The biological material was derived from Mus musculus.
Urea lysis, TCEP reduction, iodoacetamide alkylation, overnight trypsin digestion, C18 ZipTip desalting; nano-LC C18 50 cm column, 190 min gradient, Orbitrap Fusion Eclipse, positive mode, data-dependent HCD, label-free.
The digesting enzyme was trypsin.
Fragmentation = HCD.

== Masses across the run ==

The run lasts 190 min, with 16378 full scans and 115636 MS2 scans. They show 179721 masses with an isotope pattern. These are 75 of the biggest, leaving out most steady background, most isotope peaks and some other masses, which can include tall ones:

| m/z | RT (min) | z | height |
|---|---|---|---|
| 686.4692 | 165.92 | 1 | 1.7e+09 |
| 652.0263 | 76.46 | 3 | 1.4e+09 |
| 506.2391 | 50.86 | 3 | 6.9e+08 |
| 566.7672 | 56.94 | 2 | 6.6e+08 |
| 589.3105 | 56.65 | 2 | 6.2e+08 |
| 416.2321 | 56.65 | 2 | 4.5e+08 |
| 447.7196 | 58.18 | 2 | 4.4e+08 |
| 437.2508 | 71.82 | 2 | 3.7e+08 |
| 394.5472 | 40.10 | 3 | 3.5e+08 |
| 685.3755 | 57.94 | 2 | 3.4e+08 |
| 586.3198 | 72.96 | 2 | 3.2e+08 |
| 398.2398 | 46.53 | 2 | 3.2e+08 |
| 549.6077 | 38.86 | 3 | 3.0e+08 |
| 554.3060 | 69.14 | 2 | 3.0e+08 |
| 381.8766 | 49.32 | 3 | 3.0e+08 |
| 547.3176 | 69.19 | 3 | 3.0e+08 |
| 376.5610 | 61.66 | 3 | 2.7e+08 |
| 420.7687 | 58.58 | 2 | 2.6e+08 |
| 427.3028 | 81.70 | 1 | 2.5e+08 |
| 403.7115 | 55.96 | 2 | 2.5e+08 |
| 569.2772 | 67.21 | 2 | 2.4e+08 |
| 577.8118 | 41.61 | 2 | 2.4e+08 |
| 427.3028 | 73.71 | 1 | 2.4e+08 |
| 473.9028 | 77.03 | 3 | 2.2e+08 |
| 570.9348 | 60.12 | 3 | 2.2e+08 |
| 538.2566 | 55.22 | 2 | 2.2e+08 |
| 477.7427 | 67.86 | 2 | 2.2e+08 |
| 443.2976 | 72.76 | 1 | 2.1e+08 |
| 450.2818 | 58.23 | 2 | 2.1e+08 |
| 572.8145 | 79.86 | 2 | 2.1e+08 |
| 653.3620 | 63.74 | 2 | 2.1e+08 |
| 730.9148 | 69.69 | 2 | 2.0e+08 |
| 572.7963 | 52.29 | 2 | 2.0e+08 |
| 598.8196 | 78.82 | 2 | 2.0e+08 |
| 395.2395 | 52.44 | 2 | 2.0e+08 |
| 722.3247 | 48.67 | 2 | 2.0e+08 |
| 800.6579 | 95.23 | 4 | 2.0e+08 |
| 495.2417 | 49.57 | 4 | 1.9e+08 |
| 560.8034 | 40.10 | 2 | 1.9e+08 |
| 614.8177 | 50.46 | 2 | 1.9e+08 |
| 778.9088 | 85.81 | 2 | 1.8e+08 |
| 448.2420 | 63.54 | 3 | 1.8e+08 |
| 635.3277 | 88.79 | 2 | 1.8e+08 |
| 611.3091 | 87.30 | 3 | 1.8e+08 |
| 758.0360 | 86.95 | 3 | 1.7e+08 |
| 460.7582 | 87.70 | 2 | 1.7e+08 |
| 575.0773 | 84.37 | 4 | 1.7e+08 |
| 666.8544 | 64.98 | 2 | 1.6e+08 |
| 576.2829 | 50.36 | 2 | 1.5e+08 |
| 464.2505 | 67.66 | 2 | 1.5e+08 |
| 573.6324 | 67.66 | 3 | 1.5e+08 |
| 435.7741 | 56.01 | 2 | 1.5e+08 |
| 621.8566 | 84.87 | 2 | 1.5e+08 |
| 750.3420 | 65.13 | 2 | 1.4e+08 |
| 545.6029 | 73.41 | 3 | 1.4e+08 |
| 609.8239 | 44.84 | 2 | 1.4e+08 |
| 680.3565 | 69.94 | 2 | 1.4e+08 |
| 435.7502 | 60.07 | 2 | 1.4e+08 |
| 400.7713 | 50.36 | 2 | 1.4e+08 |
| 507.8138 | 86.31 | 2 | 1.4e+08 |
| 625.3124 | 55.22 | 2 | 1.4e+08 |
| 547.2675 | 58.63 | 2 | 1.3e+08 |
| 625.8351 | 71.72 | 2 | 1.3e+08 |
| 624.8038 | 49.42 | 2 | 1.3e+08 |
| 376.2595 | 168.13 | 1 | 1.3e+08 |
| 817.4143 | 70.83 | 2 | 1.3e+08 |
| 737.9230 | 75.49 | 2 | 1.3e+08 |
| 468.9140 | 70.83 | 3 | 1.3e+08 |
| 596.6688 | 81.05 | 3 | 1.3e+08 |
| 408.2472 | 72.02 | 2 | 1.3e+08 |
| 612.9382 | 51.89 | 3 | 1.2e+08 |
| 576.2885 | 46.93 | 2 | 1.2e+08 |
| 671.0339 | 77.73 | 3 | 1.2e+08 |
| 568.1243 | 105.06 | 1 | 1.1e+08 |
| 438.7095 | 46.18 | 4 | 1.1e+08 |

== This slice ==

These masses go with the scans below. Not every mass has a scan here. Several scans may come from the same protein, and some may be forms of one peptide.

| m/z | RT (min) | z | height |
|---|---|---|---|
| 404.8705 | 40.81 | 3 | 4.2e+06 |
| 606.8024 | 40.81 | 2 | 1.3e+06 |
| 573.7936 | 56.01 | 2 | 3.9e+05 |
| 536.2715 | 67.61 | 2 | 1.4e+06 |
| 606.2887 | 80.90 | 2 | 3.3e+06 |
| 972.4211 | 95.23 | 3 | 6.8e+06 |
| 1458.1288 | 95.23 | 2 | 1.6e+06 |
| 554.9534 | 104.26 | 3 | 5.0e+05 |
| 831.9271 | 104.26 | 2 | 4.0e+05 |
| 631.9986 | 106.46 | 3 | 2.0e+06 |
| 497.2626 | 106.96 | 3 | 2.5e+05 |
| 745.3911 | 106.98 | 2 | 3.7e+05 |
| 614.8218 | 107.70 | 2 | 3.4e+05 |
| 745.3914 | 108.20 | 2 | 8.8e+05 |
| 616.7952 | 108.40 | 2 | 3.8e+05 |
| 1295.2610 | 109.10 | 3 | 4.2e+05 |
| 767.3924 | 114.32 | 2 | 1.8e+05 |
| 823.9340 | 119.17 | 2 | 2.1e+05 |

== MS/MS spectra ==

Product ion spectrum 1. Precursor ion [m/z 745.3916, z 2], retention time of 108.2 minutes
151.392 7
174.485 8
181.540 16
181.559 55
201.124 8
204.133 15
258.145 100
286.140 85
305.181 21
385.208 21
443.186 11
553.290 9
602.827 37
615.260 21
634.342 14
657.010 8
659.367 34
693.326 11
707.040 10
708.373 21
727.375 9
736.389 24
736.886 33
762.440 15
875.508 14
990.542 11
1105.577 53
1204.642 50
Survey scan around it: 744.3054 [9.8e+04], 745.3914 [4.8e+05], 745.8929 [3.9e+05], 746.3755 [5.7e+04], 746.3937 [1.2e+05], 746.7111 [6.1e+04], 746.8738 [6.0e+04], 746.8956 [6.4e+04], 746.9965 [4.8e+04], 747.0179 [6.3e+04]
Likeliest peptide: [+57.0215]-DLVDDLKSELTGK (60%); or D[+57.0215]LVDDLKSELTGK (30%)
Fragment matches for the first candidate: 204.133 = y2+ | 258.145 = a2+ | 286.140 = b2+ | 305.181 = y3+ | 385.208 = b3+ | 553.290 = y10++ | 602.827 = y11++ | 615.260 = b5+ | 634.342 = y6+ | 659.367 = y12++ | 736.389 = p-H2O++ | 736.886 = p-NH3++ | 762.440 = y7+ | 875.508 = y8+ | 990.542 = y9+ | 1105.577 = y10+ | 1204.642 = y11+

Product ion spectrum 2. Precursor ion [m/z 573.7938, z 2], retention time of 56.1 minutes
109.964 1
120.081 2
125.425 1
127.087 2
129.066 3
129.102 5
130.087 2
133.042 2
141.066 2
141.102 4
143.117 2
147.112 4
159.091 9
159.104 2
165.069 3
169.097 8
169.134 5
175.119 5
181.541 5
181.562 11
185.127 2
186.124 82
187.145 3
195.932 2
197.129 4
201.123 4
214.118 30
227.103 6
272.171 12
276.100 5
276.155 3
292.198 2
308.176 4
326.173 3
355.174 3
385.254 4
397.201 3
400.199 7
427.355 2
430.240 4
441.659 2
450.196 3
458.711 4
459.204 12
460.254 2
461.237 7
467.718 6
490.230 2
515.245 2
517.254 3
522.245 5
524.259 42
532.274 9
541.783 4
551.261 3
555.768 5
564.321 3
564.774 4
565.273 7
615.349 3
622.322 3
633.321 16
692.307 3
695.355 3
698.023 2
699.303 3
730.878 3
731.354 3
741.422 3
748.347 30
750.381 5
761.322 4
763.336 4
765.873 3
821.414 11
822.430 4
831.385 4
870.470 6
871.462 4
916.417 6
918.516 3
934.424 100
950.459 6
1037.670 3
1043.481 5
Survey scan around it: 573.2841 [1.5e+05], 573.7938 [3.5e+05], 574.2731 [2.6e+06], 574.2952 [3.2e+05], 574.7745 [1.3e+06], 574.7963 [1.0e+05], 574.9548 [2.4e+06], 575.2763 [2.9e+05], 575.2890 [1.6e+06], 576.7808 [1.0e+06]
Likeliest peptide: VPEAGAFGAAEK (99%)
Fragment matches: 120.081 = imm(F) | 129.102 = y1-H2O+ | 130.087 = y1-NH3+ | 147.112 = y1+ | 169.134 = a2+ | 197.129 = b2+ | 276.155 = y2+ | 326.173 = b3+ | 397.201 = b4+ | 515.245 = y11-H2O++ | 524.259 = y11++ | 565.273 = p-NH3++ | 622.322 = y6+ | 750.381 = y8+ | 821.414 = y9+ | 950.459 = y10+

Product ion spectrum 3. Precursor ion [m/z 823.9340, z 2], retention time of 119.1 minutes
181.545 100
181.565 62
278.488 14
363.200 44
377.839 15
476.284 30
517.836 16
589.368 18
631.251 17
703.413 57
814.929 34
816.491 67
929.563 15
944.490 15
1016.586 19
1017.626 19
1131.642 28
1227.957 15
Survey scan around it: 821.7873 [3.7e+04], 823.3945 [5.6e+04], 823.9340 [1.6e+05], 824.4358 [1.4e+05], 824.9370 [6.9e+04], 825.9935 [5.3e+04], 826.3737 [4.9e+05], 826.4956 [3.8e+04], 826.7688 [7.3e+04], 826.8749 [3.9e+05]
Likeliest peptide: LGTDEDSILNLLTSR (99%)
Fragment matches: 363.200 = y3+ | 476.284 = y4+ | 589.368 = y5+ | 631.251 = b6+ | 703.413 = y6+ | 814.929 = p-H2O++ | 816.491 = y7+ | 1131.642 = y10+

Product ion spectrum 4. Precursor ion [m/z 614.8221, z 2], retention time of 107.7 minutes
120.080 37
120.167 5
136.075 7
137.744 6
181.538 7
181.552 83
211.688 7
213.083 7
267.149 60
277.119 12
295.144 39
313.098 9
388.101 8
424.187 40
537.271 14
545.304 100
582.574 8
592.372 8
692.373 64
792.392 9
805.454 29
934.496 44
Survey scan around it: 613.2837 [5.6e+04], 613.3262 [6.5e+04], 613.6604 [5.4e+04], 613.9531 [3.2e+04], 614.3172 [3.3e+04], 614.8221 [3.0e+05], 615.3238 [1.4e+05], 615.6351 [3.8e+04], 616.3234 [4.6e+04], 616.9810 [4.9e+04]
Likeliest peptide: FFELFPSVSR (90%)
Fragment matches: 120.080 = imm(F) | 267.149 = a2+ | 277.119 = FE internal | 295.144 = b2+ | 424.187 = b3+ | 537.271 = b4+ | 545.304 = y5+ | 692.373 = y6+ | 805.454 = y7+ | 934.496 = y8+

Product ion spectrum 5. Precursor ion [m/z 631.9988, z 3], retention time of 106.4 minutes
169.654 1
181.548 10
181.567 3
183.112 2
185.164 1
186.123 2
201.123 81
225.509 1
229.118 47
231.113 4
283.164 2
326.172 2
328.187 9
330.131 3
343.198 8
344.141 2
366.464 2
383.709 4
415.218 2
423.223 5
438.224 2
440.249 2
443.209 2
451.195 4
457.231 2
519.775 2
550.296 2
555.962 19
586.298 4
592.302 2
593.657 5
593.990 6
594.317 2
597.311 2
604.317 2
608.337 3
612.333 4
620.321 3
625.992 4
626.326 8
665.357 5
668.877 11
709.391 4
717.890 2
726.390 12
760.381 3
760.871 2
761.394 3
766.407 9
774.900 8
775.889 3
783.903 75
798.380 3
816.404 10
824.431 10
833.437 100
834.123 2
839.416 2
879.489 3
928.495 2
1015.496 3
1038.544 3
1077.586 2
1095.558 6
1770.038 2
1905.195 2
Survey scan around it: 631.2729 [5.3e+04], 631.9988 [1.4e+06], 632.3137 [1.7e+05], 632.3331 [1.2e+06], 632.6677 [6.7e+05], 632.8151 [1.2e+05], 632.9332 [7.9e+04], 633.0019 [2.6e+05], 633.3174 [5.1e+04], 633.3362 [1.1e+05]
Likeliest peptide: DLVDDLKSELTGK[+57.0215]FEK (85%)
Fragment matches: 201.123 = a2+ | 229.118 = b2+ | 328.187 = b3+ | 330.131 = VDD internal | 383.709 = y6++ | 415.218 = a4+ | 423.223 = y3+ | 440.249 = y7++ | 443.209 = b4+ | 555.962 = y14+++ | 593.657 = y15+++ | 593.990 = y15+++ M+1 | 608.337 = y4+ | 612.333 = y10++ | 625.992 = p-H2O+++ | 626.326 = p-NH3+++ | 665.357 = y5+ | 668.877 = y11++ | 726.390 = y12++ | 766.407 = y6+ | 774.900 = y13-H2O++ | 783.903 = y13++ | 824.431 = y14-H2O++ | 833.437 = y14++ | 879.489 = y7+ | 1015.496 = b9+ | 1095.558 = y9+

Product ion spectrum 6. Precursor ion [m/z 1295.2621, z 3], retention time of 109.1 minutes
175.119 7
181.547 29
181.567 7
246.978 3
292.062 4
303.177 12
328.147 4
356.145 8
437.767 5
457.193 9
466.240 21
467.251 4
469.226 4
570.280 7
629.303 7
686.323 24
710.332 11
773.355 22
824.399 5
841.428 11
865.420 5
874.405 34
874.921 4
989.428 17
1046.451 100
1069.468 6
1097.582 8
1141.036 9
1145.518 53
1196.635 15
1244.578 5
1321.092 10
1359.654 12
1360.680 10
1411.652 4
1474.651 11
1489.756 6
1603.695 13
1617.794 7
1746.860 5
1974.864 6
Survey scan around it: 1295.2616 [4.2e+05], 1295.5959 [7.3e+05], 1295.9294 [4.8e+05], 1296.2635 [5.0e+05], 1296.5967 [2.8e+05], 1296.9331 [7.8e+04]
Likeliest peptide: TPEELSAIKQVYEEEYGSNLEDDVVGDTSGYYQR (99%)
Fragment matches: 175.119 = y1+ | 303.177 = y2+ | 328.147 = b3+ | 356.145 = PEE internal | 457.193 = b4+ | 466.240 = y3+ | 469.226 = PEEL internal | 570.280 = b5+ | 629.303 = y4+ | 686.323 = y5+ | 710.332 = b7-H2O+ | 773.355 = y6+ | 841.428 = b8+ | 865.420 = b15-NH3++ | 874.405 = y7+ | 989.428 = y8+ | 1046.451 = y9+ | 1069.468 = y19++ | 1097.582 = b10+ | 1141.036 = b20++ | 1145.518 = y10+ | 1196.635 = b11+ | 1244.578 = y11+ | 1474.651 = y13+ | 1603.695 = y14+ | 1617.794 = b14+ | 1746.860 = b15+ | 1974.864 = y18+

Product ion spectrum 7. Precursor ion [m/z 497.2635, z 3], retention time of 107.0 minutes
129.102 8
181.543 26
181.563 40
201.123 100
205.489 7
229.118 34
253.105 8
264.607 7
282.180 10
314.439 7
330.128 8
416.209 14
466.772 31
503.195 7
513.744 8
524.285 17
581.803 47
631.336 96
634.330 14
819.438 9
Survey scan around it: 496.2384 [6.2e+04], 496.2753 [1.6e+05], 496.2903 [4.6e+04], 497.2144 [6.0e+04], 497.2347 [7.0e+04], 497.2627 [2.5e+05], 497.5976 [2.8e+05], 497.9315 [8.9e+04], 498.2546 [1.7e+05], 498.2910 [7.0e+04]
Likeliest peptide: DLVDDLK[+57.0215]SELTGK (35%)
Fragment matches: 129.102 = y1-H2O+ | 201.123 = a2+ | 229.118 = b2+ | 330.128 = VDD internal | 466.772 = y8++ | 524.285 = y9++ | 581.803 = y10++ | 631.336 = y11++ | 634.330 = y6+

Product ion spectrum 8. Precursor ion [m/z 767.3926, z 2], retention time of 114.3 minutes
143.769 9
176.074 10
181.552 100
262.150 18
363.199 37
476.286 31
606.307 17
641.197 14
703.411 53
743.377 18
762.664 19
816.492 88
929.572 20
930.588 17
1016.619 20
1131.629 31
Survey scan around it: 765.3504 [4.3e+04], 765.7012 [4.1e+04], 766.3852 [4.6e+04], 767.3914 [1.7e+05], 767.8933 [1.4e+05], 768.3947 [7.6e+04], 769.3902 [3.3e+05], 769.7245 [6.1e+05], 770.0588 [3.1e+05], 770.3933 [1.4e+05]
Compared with scan 3, the neutral mass is about 113.08 Da lighter. Recurring here: scan 3's y3+, y4+, y6+, y7+ and y10+.
Likeliest peptide: GTDEDSILNLLTSR (99%)
Fragment matches: 262.150 = y2+ | 363.199 = y3+ | 476.286 = y4+ | 703.411 = y6+ | 816.492 = y7+ | 929.572 = y8+ | 1016.619 = y9+ | 1131.629 = y10+

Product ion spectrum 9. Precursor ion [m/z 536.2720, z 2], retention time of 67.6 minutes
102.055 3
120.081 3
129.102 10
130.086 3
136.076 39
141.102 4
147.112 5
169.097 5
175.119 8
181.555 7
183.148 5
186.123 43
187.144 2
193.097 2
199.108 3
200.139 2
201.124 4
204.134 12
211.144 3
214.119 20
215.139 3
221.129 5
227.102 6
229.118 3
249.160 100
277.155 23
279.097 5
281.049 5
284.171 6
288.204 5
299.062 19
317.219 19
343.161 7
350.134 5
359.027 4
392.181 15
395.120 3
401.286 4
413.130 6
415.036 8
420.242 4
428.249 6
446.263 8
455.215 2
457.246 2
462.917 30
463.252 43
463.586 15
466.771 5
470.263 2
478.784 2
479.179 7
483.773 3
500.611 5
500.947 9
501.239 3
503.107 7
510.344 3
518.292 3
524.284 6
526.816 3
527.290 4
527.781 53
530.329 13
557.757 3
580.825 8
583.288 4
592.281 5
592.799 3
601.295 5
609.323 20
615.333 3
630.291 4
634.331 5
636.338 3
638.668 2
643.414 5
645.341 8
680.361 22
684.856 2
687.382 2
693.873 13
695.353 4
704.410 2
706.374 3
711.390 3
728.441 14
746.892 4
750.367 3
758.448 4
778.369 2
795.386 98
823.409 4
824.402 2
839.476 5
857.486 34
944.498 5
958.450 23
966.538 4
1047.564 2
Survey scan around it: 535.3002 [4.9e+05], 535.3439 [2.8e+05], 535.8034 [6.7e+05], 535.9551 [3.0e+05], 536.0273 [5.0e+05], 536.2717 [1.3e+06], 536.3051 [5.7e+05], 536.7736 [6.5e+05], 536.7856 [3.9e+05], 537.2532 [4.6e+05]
Likeliest peptide: LYDAYELK[+57.0215] (30%); or LYDAYE[+57.0215]LK (15%)
Fragment matches for the first candidate: 102.055 = imm(E) | 136.076 = imm(Y) | 186.123 = y1-H2O+ | 204.134 = y1+ | 249.160 = a2+ | 277.155 = b2+ | 317.219 = y2+ | 350.134 = YDA internal | 392.181 = b3+ | 428.249 = y3-H2O+ | 446.263 = y3+ | 479.179 = DAYE internal | 609.323 = y4+ | 680.361 = y5+ | 795.386 = y6+ | 958.450 = y7+

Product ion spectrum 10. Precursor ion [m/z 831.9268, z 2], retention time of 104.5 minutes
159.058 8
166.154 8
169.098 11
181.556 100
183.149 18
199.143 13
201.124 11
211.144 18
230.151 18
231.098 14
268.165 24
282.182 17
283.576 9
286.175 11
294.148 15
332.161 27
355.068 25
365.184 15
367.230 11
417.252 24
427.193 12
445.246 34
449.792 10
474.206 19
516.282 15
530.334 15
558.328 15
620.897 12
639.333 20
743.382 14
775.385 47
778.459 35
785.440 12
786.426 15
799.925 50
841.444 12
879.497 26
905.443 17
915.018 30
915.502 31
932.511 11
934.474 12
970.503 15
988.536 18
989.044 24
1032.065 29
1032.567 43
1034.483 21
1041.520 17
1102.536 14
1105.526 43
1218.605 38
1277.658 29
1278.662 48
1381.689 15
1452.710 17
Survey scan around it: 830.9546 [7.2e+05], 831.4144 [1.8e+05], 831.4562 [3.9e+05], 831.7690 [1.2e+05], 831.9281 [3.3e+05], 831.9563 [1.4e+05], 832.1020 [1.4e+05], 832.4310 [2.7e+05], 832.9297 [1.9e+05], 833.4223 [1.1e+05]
Likeliest peptide: IPAYLAETLYYAM[+15.9949]K (99%)
Fragment matches: 183.149 = a2+ | 211.144 = b2+ | 230.151 = y2-CH4SO+ | 282.182 = b3+ | 294.148 = y2+ | 332.161 = PAY internal | 365.184 = y3+ | 417.252 = a4+ | 445.246 = b4+ | 516.282 = PAYLA internal | 530.334 = a5+ | 558.328 = b5+ | 743.382 = y13-CH4SO++ | 775.385 = y13++ | 799.925 = p-CH4SO++ | 841.444 = b8-H2O+ | 905.443 = y7+ | 1034.483 = y8+ | 1041.520 = y9-CH4SO+ | 1105.526 = y9+ | 1218.605 = y10+ | 1452.710 = y12+

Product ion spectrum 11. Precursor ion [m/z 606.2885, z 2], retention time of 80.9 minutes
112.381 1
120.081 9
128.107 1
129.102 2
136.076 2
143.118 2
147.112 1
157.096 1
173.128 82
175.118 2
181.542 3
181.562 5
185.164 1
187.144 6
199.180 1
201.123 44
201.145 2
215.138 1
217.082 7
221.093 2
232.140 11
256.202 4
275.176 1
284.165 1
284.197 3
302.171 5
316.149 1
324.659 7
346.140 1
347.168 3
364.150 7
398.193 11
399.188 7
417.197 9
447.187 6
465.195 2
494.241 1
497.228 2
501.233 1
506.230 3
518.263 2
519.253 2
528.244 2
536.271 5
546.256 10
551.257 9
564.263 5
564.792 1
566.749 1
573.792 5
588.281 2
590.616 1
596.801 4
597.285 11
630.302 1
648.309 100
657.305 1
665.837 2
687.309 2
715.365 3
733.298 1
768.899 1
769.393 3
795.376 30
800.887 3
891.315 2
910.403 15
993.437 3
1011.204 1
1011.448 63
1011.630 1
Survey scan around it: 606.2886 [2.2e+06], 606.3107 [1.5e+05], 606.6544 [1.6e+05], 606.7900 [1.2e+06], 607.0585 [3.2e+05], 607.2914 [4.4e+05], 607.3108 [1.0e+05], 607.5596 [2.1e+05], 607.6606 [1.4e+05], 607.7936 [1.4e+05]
Likeliest peptide: TVTDFPGFDGR (99%)
Fragment matches: 120.081 = imm(F) | 173.128 = a2+ | 175.118 = y1+ | 201.123 = b2+ | 217.082 = TD internal | 232.140 = y2+ | 284.165 = b3-H2O+ | 302.171 = b3+ | 316.149 = y6-NH3++ | 324.659 = y6++ | 346.140 = TDF-H2O internal | 347.168 = y3+ | 364.150 = TDF internal | 398.193 = y7++ | 399.188 = b4-H2O+ | 417.197 = b4+ | 494.241 = y4+ | 497.228 = y9-H2O++ | 506.230 = y9++ | 536.271 = a5+ | 546.256 = b5-H2O+ | 551.257 = y5+ | 564.263 = b5+ | 597.285 = p-H2O++ | 630.302 = y6-H2O+ | 648.309 = y6+ | 795.376 = y7+ | 910.403 = y8+ | 993.437 = y9-H2O+ | 1011.448 = y9+

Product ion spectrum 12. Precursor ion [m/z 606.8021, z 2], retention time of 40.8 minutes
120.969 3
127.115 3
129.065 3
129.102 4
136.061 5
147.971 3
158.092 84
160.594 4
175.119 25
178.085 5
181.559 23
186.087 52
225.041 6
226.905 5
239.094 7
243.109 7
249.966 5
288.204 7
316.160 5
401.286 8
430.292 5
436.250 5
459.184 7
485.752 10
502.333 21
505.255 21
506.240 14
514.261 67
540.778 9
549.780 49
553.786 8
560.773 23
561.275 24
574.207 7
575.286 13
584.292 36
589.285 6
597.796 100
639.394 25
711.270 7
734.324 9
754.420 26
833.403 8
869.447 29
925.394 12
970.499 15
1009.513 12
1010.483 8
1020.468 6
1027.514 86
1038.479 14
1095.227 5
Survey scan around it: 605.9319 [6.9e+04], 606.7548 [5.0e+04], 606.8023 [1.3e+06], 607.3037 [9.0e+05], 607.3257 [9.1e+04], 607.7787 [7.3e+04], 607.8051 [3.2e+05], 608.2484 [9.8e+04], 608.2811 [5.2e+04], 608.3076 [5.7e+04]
Likeliest peptide: [+57.0215]-GAGTDDHTLIR (85%)
Fragment matches: 129.065 = AG internal | 158.092 = a2+ | 175.119 = y1+ | 186.087 = b2+ | 243.109 = b3+ | 288.204 = y2+ | 401.286 = y3+ | 459.184 = b5+ | 485.752 = y8++ | 502.333 = y4+ | 505.255 = y9-H2O++ | 514.261 = y9++ | 540.778 = y10-H2O++ | 549.780 = y10++ | 574.207 = b6+ | 597.796 = p-H2O++ | 639.394 = y5+ | 711.270 = b7+ | 754.420 = y6+ | 869.447 = y7+ | 925.394 = b9+ | 970.499 = y8+ | 1009.513 = y9-H2O+ | 1010.483 = y9-NH3+ | 1020.468 = b10-H2O+ | 1027.514 = y9+ | 1038.479 = b10+

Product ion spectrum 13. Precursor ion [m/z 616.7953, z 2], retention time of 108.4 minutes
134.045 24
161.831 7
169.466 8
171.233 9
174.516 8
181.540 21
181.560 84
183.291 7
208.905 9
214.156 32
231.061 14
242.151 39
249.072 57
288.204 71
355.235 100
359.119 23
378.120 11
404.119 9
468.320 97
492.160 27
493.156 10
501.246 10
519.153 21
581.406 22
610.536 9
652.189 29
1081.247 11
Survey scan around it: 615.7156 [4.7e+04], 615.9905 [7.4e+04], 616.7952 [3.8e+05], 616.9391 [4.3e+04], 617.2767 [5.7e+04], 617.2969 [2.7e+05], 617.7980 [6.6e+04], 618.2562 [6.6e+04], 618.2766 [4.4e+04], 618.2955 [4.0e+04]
Likeliest peptide: [+57.0215]-ALLLLC[+57.0215]GGEDD (70%)
Fragment matches: 134.045 = y1+ | 214.156 = a2+ | 231.061 = y2-H2O+ | 242.151 = b2+ | 249.072 = y2+ | 355.235 = b3+ | 359.119 = GGED internal | 378.120 = y3+ | 468.320 = b4+ | 492.160 = y5+ | 581.406 = b5+ | 652.189 = y6+

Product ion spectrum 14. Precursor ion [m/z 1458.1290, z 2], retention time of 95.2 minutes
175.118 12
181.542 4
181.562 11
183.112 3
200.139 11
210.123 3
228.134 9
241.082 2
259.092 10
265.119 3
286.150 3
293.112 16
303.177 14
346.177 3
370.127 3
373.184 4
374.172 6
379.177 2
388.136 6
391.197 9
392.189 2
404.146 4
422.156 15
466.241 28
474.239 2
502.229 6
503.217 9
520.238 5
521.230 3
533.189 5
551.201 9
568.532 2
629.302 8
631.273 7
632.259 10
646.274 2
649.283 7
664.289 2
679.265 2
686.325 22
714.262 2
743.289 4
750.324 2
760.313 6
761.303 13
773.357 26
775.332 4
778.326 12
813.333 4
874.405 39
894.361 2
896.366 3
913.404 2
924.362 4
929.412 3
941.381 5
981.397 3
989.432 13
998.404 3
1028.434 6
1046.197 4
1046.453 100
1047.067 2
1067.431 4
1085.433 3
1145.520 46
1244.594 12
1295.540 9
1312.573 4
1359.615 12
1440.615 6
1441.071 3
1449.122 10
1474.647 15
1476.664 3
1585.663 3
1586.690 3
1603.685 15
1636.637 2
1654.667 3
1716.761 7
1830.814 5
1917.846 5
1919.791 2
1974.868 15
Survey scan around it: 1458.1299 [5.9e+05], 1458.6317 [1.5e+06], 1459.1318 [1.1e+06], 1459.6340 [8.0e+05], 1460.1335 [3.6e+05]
Against scan 6, the neutral mass is about 968.52 Da lighter. The peaks in common include that scan's y7+, y8+, y9+, y10+, y11+, y13+, y14+ and y18+. Shifted by that mass: scan 6's b14+ to 649.283 (b5+ here), b15+ to 778.326 (b6+ here).
Likeliest peptide: QVYEEEYGSNLEDDVVGDTSGYYQR (99%)
Fragment matches: 175.118 = y1+ | 200.139 = a2+ | 210.123 = b2-H2O+ | 228.134 = b2+ | 241.082 = EE-H2O internal | 259.092 = EE internal | 265.119 = YE-CO internal | 286.150 = y2-NH3+ | 293.112 = YE internal | 303.177 = y2+ | 370.127 = EEE-H2O internal | 373.184 = b3-H2O+ | 374.172 = b3-NH3+ | 388.136 = EEE internal | 391.197 = b3+ | 404.146 = YEE-H2O internal | 422.156 = YEE internal | 466.241 = y3+ | 502.229 = b4-H2O+ | 503.217 = b4-NH3+ | 520.238 = b4+ | 551.201 = YEEE internal | 629.302 = y4+ | 631.273 = b5-H2O+ | 632.259 = b5-NH3+ | 649.283 = b5+ | 686.325 = y5+ | 760.313 = b6-H2O+ | 761.303 = b6-NH3+ | 773.357 = y6+ | 778.326 = b6+ | 874.405 = y7+ | 924.362 = b7-NH3+ | 941.381 = b7+ | 989.432 = y8+ | 998.404 = b8+ | 1028.434 = y9-H2O+ | 1046.453 = y9+ | 1067.431 = b9-H2O+ | 1085.433 = b9+ | 1145.520 = y10+ | 1244.594 = y11+ | 1295.540 = b11-NH3+ | 1312.573 = b11+ | 1359.615 = y12+ | 1449.122 = p-H2O++ | 1474.647 = y13+ | 1585.663 = y14-H2O+ | 1603.685 = y14+ | 1716.761 = y15+ | 1830.814 = y16+ | 1917.846 = y17+ | 1974.868 = y18+

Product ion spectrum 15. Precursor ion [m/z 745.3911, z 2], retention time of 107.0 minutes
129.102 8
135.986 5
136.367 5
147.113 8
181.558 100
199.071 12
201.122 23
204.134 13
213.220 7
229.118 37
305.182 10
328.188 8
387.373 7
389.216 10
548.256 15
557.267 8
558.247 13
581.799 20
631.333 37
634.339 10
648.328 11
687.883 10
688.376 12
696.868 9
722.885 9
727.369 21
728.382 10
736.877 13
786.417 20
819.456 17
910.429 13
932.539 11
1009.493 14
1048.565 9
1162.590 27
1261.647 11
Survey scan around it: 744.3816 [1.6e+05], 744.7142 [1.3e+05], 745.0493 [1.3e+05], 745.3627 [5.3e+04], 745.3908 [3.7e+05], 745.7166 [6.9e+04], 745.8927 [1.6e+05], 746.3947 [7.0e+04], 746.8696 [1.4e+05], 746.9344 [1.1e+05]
Compared with scan 5, the neutral mass is about 404.21 Da lighter. Recurring here: that scan's b2+ and b3+. Moved by the same mass, divided by the ion's charge: scan 5's y4+ to 204.134 (y2+ here), y13++ to 581.799 (y10++ here), y14++ to 631.333 (y11++ here).
Likeliest peptide: DLVDDLK[+57.0215]SELTGK (75%)
Fragment matches: 129.102 = y1-H2O+ | 147.113 = y1+ | 201.122 = a2+ | 204.134 = y2+ | 229.118 = b2+ | 305.182 = y3+ | 328.188 = b3+ | 581.799 = y10++ | 631.333 = y11++ | 634.339 = y6+ | 687.883 = y12++ | 736.877 = p-NH3++ | 819.456 = y7+ | 932.539 = y8+ | 1162.590 = y10+ | 1261.647 = y11+

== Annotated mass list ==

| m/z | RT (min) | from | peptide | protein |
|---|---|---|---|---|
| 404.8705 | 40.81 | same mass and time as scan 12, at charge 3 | [+57.0215]-GAGTDDHTLIR | Anxa5 |
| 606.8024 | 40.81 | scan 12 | [+57.0215]-GAGTDDHTLIR | Anxa5 |
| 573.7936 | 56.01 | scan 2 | VPEAGAFGAAEK | Tnip1 |
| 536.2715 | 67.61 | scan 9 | LYDAYELK[+57.0215] (only a guess) | Anxa5, if the peptide is right |
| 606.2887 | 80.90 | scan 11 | TVTDFPGFDGR | Anxa5 |
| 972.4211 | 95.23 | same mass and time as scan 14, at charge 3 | QVYEEEYGSNLEDDVVGDTSGYYQR | Anxa5 |
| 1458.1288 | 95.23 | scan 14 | QVYEEEYGSNLEDDVVGDTSGYYQR | Anxa5 |
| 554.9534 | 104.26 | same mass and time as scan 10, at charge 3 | IPAYLAETLYYAM[+15.9949]K | Anxa5 |
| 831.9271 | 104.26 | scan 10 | IPAYLAETLYYAM[+15.9949]K | Anxa5 |
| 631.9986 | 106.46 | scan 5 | DLVDDLKSELTGK[+57.0215]FEK | Anxa5 |
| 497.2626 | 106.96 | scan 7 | DLVDDLK[+57.0215]SELTGK (only a guess) | Anxa5, if the peptide is right |
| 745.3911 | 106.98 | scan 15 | DLVDDLK[+57.0215]SELTGK (uncertain) | Anxa5, if the peptide is right |
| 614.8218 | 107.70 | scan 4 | FFELFPSVSR | Dnpep |
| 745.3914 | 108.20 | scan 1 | [+57.0215]-DLVDDLKSELTGK (site uncertain) | Anxa5 |
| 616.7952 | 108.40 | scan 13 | [+57.0215]-ALLLLC[+57.0215]GGEDD (uncertain) | Anxa5, if the peptide is right |
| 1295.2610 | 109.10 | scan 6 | TPEELSAIKQVYEEEYGSNLEDDVVGDTSGYYQR | Anxa5 |
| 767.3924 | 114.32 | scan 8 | GTDEDSILNLLTSR | Anxa5 |
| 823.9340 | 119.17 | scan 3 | LGTDEDSILNLLTSR | Anxa5 |

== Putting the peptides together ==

- Scans 1, 3, 5, 6, 8, 10, 11, 12 and 14: 9 peptides of Annexin A5 (Anxa5, P48036). These scans cover residues 6-16, 29-43, 62-77, 116-149 and 245-269 of its 319 residues. Scans 7, 9, 13 and 15 may belong here too.